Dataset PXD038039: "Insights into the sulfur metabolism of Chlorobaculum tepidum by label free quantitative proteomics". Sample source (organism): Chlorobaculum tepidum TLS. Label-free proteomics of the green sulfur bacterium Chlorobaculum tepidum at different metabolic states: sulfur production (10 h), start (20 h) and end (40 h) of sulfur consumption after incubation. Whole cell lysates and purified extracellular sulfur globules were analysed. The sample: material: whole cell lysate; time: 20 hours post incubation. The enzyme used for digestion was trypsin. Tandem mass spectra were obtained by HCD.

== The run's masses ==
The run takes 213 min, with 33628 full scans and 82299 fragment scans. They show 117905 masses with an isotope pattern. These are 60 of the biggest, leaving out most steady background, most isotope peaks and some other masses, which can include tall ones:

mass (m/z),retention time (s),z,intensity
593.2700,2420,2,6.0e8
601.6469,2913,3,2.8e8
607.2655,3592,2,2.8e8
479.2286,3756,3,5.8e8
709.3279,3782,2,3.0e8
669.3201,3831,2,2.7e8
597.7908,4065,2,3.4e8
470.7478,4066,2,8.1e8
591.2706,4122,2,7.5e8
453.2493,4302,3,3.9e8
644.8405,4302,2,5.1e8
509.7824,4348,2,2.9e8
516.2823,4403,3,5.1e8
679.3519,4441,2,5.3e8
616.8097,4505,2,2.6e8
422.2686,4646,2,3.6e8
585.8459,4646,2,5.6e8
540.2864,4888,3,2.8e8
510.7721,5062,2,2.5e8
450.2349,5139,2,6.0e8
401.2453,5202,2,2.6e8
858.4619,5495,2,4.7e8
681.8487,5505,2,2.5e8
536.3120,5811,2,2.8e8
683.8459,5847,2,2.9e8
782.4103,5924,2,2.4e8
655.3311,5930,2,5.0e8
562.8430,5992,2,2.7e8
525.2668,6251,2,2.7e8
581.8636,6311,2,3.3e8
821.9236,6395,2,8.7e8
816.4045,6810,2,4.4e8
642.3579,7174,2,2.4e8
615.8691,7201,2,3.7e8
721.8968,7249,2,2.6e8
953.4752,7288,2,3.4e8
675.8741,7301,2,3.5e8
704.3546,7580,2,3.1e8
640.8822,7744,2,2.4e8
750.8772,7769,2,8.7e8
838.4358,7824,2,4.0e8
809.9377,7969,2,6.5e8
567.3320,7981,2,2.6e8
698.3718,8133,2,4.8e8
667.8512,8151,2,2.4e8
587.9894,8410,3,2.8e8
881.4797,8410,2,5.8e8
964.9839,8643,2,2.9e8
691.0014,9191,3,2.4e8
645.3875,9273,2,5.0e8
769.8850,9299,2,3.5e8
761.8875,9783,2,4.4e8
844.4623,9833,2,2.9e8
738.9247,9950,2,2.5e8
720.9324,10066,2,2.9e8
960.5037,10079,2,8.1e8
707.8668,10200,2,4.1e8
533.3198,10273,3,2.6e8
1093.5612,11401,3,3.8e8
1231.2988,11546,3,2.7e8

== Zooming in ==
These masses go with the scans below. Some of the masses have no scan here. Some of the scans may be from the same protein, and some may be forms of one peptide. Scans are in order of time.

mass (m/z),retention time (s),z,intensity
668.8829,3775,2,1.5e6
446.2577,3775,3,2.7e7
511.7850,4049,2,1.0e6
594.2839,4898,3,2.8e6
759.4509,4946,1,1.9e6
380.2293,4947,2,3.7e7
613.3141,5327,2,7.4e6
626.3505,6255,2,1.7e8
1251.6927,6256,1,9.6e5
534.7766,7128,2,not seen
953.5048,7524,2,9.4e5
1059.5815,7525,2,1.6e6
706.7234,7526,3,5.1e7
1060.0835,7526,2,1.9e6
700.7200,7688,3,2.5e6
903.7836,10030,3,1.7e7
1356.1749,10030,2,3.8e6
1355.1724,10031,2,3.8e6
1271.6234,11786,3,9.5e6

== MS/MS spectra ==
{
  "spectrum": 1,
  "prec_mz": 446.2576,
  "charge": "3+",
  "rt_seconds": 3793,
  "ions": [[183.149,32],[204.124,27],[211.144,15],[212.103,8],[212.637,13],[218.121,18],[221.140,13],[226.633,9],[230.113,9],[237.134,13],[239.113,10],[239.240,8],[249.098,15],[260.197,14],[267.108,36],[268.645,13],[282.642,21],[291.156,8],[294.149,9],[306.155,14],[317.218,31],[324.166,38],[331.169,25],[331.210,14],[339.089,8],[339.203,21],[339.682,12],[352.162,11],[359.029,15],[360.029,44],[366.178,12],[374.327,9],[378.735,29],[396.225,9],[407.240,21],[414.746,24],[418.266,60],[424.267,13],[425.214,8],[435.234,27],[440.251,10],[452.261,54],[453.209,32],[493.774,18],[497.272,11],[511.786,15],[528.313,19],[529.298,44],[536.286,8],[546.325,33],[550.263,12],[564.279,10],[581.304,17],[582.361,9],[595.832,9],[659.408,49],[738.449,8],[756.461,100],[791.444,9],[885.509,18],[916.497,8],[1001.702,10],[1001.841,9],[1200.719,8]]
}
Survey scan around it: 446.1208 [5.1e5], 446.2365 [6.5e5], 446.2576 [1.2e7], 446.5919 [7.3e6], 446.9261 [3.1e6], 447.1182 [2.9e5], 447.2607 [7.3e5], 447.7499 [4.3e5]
Ranked matches:
  KSVHEPLQTGLK | 0.99
Assigned peaks: y7 756.461, y4 418.266, b4 452.261, y6 659.408, y5-NH3 529.298, internal SVH 324.166, internal HE 267.108, y5 546.325, internal PL-CO 183.149, internal SVHE 453.209, y3 317.218, y7++ 378.735, b4-NH3 435.234, b6-NH3++ 331.169, b5-NH3++ 282.642, internal PLQ 339.203, y5-H2O 528.313, b4-NH3++ 218.121, y8 885.509, b5 581.304, y9++ 511.786, internal PL 211.144, internal HE-H2O 249.098, internal SVH-H2O 306.155, y2 260.197, a4 424.267, internal VH 237.134, b6++ 339.682, internal VHE 366.178, internal PLQTG 497.272, b5-NH3 564.279, precursor-H2O+++ 440.251, internal HE-CO 239.113, b7++ 396.225, b4++ 226.633, internal QT 230.113, b11++ 595.832, b7 791.444, internal QT-H2O 212.103, y7-H2O 738.449, b5++ 291.156

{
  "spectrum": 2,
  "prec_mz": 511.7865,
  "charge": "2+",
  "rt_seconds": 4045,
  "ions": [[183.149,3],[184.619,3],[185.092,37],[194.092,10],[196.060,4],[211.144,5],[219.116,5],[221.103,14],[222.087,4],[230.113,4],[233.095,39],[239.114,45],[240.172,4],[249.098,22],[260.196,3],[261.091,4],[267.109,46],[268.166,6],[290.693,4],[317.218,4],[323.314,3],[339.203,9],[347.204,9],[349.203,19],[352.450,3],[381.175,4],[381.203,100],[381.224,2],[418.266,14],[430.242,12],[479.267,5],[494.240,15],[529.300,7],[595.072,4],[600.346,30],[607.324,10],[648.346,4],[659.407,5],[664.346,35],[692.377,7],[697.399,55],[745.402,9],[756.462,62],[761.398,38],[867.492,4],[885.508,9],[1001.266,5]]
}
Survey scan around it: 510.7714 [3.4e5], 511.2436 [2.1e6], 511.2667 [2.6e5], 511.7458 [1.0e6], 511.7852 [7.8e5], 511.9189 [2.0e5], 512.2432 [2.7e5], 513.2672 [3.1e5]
Relative to scan 1, the neutral mass is about 314.19 Da lighter. Recurring here: scan 1's y2, y3, y4, y6, y7 and y8. Moved by the same mass: scan 1's b5 to 267.109 (b2 here).
Ranked matches:
  HEPLQTGLK | 0.99
Assigned peaks: y7 756.462, b2 267.109, a2 239.114, b2-H2O 249.098, y4 418.266, internal PLQ 339.203, y8 885.508, y5-NH3 529.300, y6 659.407, y8-H2O 867.492, y3 317.218, y2 260.196

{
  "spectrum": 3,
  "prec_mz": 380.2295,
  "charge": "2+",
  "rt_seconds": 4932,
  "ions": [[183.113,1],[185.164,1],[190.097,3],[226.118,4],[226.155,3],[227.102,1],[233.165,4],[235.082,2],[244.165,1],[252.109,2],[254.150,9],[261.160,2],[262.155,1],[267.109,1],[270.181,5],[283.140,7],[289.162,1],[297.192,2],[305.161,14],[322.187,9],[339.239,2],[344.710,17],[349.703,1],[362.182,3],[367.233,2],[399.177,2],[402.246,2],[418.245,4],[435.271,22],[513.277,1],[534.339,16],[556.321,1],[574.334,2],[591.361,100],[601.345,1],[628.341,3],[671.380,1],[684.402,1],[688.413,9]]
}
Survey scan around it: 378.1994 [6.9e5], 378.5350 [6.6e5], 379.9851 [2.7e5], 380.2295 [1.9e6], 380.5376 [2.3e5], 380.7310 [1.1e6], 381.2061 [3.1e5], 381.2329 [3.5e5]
Ranked matches:
  APGVIFR | 0.99
Assigned peaks: y5 591.361, y3 435.271, y6++ 344.710, y4 534.339, y2-NH3 305.161, y6 688.413, y2 322.187, internal PGV 254.150, internal GVI 270.181, y3-NH3 418.245, internal IF-CO 233.165, b3 226.118, y5-NH3 574.334, internal IF 261.160, internal PGVI 367.233

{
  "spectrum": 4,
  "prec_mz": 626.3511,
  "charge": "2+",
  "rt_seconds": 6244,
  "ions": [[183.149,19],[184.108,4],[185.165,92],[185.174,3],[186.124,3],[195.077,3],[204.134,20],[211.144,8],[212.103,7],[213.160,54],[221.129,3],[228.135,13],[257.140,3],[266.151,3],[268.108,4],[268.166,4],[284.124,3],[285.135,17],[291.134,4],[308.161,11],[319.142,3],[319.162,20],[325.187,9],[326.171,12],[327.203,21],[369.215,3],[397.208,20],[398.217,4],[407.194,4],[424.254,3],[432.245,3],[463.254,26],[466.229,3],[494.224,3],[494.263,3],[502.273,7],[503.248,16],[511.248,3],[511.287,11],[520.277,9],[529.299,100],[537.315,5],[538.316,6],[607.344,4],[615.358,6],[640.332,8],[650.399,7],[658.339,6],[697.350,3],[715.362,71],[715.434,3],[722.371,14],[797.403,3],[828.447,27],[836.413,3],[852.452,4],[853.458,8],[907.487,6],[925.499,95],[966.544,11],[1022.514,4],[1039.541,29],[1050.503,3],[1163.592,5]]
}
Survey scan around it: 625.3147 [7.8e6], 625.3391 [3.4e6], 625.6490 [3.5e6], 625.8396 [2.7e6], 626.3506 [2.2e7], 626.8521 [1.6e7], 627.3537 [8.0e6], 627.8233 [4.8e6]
Ranked matches:
  VINPLGEPIDGK | 0.99
Assigned peaks: y5 529.299, y9 925.499, a2 185.165, y7 715.362, b2 213.160, y10 1039.541, y8 828.447, y9++ 463.254, b3 327.203, y2 204.134, y3 319.162, internal PLGE 397.208, internal PL-CO 183.149, internal IN 228.135, internal PID 326.171, y5-H2O 511.287, internal INP 325.187, y10++ 520.277, internal PL 211.144, y6-H2O 640.332, internal NP 212.103, y6 658.339, y9-H2O 907.487, internal PLG 268.166, internal PLGEPI 607.344, y10-NH3 1022.514, internal NP-CO 184.108, internal GEP 284.124, y7-H2O 697.350, b4 424.254, y2-H2O 186.124, internal PLGEP 494.263, y4 432.245

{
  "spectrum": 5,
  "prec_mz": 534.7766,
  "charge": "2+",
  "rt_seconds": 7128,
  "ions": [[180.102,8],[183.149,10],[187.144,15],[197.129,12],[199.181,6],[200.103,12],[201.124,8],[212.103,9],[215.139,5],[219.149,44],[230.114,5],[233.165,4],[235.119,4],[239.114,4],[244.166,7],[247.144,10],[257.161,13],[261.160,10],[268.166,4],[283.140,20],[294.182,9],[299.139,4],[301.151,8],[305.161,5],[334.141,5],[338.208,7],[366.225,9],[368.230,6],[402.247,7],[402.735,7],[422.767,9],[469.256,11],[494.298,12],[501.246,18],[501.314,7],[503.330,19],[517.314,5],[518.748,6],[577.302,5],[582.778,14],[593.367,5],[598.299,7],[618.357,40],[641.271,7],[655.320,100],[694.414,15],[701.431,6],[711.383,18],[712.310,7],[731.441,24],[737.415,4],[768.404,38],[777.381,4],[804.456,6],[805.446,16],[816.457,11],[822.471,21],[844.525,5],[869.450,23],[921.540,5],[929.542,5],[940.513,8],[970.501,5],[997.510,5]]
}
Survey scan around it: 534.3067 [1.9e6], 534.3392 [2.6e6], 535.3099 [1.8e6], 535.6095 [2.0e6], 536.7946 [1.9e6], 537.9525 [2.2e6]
Ranked matches:
  AGATIGEFFR | 0.99
Assigned peaks: y5 655.320, y6 768.404, y7 869.450, b4-H2O 283.140, b3 200.103, y3 469.256, internal GAT-H2O 212.103, b4 301.151, y4 598.299, internal GAT 230.114, y9 997.510, y2-NH3 305.161, internal GEF 334.141

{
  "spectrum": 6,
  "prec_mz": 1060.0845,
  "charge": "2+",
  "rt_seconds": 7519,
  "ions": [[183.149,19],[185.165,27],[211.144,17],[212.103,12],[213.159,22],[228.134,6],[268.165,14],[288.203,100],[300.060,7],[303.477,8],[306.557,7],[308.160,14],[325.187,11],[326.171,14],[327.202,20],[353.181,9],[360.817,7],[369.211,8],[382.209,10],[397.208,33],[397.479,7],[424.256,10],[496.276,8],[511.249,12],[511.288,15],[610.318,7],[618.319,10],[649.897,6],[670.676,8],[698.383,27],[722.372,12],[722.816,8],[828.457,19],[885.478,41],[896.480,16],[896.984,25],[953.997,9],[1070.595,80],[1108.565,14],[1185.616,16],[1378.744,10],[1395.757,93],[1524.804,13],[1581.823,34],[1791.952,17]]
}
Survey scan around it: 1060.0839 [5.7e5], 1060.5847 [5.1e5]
Ranked matches:
  VINPLGEPIDGKGPINTDIR with an M+1 precursor | 0.99
Assigned peaks: y2 288.203, y13 1395.757, y10 1070.595, y8 885.478, y15 1581.823, internal PLGE 397.208, y13++ 698.383, a2 185.165, y17++ isotope 896.984, b2 213.159, b3 327.202, y7 828.457, internal PL-CO 183.149, y17 1791.952, internal PL 211.144, y11 1185.616, y17++ 896.480, internal PIDGK 511.288, internal PID 326.171, internal PLG 268.165, y14 1524.804, internal NP 212.103, internal INP 325.187, internal NPLG 382.209, y5 618.319, b4 424.256, internal IN 228.134

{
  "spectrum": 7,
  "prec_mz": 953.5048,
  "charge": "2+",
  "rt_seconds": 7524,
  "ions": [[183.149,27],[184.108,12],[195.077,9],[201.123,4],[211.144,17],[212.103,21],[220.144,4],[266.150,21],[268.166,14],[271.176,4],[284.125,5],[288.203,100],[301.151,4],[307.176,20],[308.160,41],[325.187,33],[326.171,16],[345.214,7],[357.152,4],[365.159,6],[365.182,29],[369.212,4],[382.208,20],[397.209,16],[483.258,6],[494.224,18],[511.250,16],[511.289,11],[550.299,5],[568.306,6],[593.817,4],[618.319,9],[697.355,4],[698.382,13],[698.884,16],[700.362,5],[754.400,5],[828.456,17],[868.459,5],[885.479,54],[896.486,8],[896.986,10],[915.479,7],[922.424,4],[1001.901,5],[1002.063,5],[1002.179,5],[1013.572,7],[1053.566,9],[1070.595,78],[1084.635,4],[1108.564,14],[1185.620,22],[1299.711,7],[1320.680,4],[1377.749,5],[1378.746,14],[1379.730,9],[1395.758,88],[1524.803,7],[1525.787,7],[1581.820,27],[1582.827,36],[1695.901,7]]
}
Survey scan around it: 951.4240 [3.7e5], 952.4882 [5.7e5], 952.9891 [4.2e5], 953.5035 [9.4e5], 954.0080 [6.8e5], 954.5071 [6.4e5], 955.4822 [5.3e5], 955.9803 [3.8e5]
Ranked matches:
  NPLGEPIDGKGPINTDIR | 0.99
Assigned peaks: y2 288.203, y13 1395.758, y10 1070.595, y8 885.479, b3-NH3 308.160, y15 isotope 1582.827, b3 325.187, b4-NH3 365.182, internal PL-CO 183.149, y15 1581.820, y11 1185.620, b2 212.103, b3-H2O 307.176, b4 382.208, b5-NH3 494.224, internal PL 211.144, y7 828.456, internal PLGE 397.209, b5 511.250, y13++ isotope 698.884, internal PID 326.171, internal PLG 268.166, y13++ 698.382, a2 184.108, internal PIDGK 511.289, y17++ isotope 896.986, y5 618.319, b2-NH3 195.077, y10-NH3 1053.566, y17++ 896.486, y14 1524.803, y9 1013.572, internal PIDGKG 568.306, a5 483.258, y13-H2O 1377.749, y8-NH3 868.459, internal GEP 284.125, internal DGK 301.151, y2-NH3 271.176

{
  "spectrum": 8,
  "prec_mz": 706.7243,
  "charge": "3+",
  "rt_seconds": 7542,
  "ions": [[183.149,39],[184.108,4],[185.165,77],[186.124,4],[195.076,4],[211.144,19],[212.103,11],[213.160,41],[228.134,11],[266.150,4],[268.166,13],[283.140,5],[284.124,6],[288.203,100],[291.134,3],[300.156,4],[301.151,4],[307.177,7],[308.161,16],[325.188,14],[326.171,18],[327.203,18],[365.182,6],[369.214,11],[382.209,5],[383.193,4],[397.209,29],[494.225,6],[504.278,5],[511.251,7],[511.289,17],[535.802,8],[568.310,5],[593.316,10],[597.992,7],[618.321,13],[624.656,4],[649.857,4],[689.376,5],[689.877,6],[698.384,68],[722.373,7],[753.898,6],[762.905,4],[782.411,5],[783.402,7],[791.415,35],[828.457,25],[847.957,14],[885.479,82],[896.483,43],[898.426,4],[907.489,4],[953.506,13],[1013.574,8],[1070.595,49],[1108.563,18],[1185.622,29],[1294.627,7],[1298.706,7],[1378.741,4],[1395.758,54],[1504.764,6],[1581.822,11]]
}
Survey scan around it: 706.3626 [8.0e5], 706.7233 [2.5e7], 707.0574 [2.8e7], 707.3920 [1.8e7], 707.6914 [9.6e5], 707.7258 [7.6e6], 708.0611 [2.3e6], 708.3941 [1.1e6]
Compared with scan 7, this peptide measures about 212.16 Da heavier. The peaks in common include that scan's y8, y9, y10, y11, y13, y13++, y15 and y17++.
Ranked matches:
  VINPLGEPIDGKGPINTDIR | 0.99
Assigned peaks: y2 288.203, y8 885.479, a2 185.165, y13++ 698.384, y13 1395.758, y10 1070.595, y17++ 896.483, b2 213.160, internal PL-CO 183.149, y15++ 791.415, y11 1185.622, internal PLGE 397.209, y7 828.457, internal PL 211.144, internal PID 326.171, b3 327.203, internal PIDGK 511.289, internal INP 325.188, y16++ 847.957, y18++ 953.506, y5 618.321, internal PLG 268.166, internal IN 228.134, internal NP 212.103, y15 1581.822, y11++ 593.316, y10++ 535.802, y9 1013.574, y12 1298.706, y17+++ 597.992, internal GEP 284.124, y13-NH3++ 689.877, y14-H2O++ 753.898, internal PIDGKG 568.310, y4 504.278, internal NPLG 382.209, y15-H2O++ 782.411, y13-H2O++ 689.376, y5-NH3++ 301.151, internal GK 186.124, y13-NH3 1378.741, internal NP-CO 184.108, internal PIDG 383.193, y12++ 649.857, y14++ 762.905, internal LGE 300.156

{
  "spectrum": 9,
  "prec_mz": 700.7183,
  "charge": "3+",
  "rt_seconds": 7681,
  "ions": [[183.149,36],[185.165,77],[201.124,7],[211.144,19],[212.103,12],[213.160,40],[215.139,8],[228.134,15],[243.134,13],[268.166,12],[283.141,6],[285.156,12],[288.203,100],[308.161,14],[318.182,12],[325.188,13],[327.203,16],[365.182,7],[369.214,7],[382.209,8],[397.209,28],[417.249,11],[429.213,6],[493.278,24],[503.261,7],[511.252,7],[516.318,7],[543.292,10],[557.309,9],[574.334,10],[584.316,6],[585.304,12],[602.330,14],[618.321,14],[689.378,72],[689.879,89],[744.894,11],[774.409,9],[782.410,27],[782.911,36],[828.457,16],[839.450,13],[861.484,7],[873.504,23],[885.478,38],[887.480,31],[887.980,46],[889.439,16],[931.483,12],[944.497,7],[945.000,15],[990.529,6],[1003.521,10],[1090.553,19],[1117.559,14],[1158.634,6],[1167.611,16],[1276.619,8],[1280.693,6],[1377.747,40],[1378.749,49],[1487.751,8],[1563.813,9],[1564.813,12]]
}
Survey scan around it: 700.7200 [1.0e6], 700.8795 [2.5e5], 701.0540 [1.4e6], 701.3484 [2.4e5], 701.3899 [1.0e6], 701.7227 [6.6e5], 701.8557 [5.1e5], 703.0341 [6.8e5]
Compared with scan 8, this peptide measures about 18.02 Da lighter. The peaks in common include that scan's b2, b3, y2, y5, y7 and y8. Moved by the same mass, divided by the ion's charge: that scan's y11 to 1167.611, y12 to 1280.693, y13 to 1377.747, y13++ to 689.378, y15 to 1563.813.
Ranked matches:
  VINPLGEPID(-h2o)GKGPINTDIR | 0.90
Assigned peaks: y2 288.203, y13++ isotope 689.879, a2 185.165, y13++ 689.378, y13 isotope 1378.749, y17++ isotope 887.980, y13 1377.747, b2 213.160, y8 885.478, y15++ isotope 782.911, internal PL-CO 183.149, y17++ 887.480, internal PLGE 397.209, y15++ 782.410, internal PID(-h2o)GK 493.278, internal PL 211.144, y11 1167.611, y7 828.457, b3 327.203, y18++ isotope 945.000, internal IN 228.134, y5 618.321, internal PID(-h2o) 308.161, internal INP 325.188, y15 isotope 1564.813, internal NP 212.103, internal PLG 268.166, y14-H2O++ 744.894, y15 1563.813, internal NPLG 382.209, internal PID(-h2o)G 365.182, y18++ 944.497, y12 1280.693, internal D(-h2o)GK 283.141

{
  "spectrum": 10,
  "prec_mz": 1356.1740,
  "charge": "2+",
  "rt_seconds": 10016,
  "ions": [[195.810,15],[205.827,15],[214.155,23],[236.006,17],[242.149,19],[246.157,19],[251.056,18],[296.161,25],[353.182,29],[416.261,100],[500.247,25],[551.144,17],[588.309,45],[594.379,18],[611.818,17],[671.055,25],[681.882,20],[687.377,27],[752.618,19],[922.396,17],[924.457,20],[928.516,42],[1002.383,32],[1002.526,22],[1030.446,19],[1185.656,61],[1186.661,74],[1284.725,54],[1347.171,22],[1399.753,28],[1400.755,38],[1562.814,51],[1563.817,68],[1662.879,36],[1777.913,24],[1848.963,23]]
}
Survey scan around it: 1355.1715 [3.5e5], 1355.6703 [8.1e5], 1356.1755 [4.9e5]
Ranked matches:
  QLAGFESEADVYDVGTVLQVGDGIAR with an M+2 precursor | 0.90
Assigned peaks: y4 416.261, y12 isotope 1186.661, y15 isotope 1563.817, y12 1185.656, y13 1284.725, y15 1562.814, y6 588.309, y9 928.516, y14 isotope 1400.755, b4-NH3 353.182, y14 1399.753, y7 687.377, b3-NH3 296.161, b5-NH3 500.247, a2 214.155, b2 242.149, y2 246.157, b10-H2O 1030.446

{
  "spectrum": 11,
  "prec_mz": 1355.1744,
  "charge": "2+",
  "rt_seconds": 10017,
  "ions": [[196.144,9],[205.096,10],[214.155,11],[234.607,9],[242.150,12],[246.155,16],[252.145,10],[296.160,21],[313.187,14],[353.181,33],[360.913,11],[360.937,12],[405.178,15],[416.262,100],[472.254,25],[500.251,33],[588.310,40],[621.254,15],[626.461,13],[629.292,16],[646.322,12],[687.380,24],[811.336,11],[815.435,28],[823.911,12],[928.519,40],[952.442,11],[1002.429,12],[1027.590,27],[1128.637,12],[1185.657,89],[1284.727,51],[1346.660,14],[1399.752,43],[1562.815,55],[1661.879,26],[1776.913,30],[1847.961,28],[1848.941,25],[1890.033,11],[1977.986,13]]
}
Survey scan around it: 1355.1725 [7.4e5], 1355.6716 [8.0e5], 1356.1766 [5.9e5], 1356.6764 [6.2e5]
Ranked matches:
  QLAGFESEADVYDVGTVLQVGDGIAR | 0.99
Assigned peaks: y4 416.262, y12 1185.657, y15 1562.815, y13 1284.727, y14 1399.752, y6 588.310, y9 928.519, b5-NH3 500.251, b4-NH3 353.181, y17 1776.913, y8 815.435, y18 1847.961, y10 1027.590, y16 1661.879, y7 687.380, b3-NH3 296.160, y2 246.155, b6-NH3 629.292, internal AGFE 405.178, precursor-NH3++ 1346.660, b3 313.187, b6 646.322, b2 242.150, y11 1128.637, a2 214.155, internal GF 205.096

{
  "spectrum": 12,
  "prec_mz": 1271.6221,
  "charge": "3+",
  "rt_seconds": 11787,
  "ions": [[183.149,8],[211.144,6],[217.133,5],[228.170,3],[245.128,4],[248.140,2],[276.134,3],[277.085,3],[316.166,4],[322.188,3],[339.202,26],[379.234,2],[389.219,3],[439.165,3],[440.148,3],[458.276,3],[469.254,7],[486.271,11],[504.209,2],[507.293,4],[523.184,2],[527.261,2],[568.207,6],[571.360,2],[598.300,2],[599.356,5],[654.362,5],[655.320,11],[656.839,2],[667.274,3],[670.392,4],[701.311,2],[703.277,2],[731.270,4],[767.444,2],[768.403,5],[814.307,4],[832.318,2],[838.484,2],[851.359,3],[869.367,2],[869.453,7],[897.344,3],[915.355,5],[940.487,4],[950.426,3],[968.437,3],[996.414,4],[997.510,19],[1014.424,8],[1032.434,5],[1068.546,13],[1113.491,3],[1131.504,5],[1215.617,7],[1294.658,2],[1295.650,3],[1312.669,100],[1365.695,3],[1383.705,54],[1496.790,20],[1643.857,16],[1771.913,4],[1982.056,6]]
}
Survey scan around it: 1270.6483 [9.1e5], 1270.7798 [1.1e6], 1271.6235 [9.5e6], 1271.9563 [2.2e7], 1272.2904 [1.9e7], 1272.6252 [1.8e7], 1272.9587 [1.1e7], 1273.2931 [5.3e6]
Against scan 5, this peptide measures about 2744.31 Da heavier. The peaks in common include scan 5's y3, y4, y5, y6, y7 and y9.
Ranked matches:
  YGAM(ox)EYTTVVSATASDPAPLQFIAPFAGATIGEFFR | 0.99
Assigned peaks: y12 1312.669, y13 1383.705, internal PLQ 339.202, y14 1496.790, y9 997.510, y15 1643.857, y10 1068.546, internal PLQF 486.271, y5 655.320, b9-H2O 1014.424, internal PL-CO 183.149, y11 1215.617, y3 469.254, y7 869.453, y18 1982.056, b5 568.207, internal PL 211.144, b10 1131.504, b8-H2O 915.355, internal PAPLQF 654.362, internal PF-CO 217.133, b9 1032.434, y6 768.403, internal PLQFI 599.356, internal PAPLQ 507.293, b6 731.270, b7-H2O 814.307, internal PF 245.128, internal PLQFIA 670.392, y8 940.487, y16 1771.913, internal APF 316.166, internal QF 276.134, internal LQF 389.219, y12-NH3 1295.650, b6-CH4SO 667.274, internal M(ox)EY 440.148, b10-H2O 1113.491, b4 439.165, internal M(ox)E 277.085, b9-CH4SO 968.437, y2 322.188, y13-H2O 1365.695, a6 703.277, y4 598.300, y12++ 656.839, y12-H2O 1294.658, internal PAPL 379.234, b7 832.318, b5-CH4SO 504.209, internal QF-CO 248.140, b8-CH4SO 869.367

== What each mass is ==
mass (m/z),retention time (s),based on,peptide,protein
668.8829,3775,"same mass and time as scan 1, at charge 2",KSVHEPLQTGLK,atpA
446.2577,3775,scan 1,KSVHEPLQTGLK,atpA
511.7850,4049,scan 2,HEPLQTGLK,atpA
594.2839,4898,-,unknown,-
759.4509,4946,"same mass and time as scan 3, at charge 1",APGVIFR,atpA
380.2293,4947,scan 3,APGVIFR,atpA
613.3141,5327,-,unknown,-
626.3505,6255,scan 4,VINPLGEPIDGK,atpA
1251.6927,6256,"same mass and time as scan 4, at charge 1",VINPLGEPIDGK,atpA
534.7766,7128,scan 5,AGATIGEFFR,atpA
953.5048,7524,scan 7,NPLGEPIDGKGPINTDIR,atpA
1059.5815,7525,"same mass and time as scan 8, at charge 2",VINPLGEPIDGKGPINTDIR,atpA
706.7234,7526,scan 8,VINPLGEPIDGKGPINTDIR,atpA
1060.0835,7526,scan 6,VINPLGEPIDGKGPINTDIR with an M+1 precursor,atpA
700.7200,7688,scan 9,VINPLGEPID(-h2o)GKGPINTDIR,atpA
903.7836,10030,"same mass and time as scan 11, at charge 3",QLAGFESEADVYDVGTVLQVGDGIAR,atpA
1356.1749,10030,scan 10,QLAGFESEADVYDVGTVLQVGDGIAR with an M+2 precursor,atpA
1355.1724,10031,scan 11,QLAGFESEADVYDVGTVLQVGDGIAR,atpA
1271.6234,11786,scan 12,YGAM(ox)EYTTVVSATASDPAPLQFIAPFAGATIGEFFR,atpA

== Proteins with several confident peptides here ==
- Scans 1, 2, 3, 4, 5, 6, 7, 8, 9, 10, 11 and 12: 9 peptides of ATP synthase subunit alpha (atpA, Q8KAW8). These scans cover residues 17-42, 109-128, 135-153 and 217-252 of its 526 residues.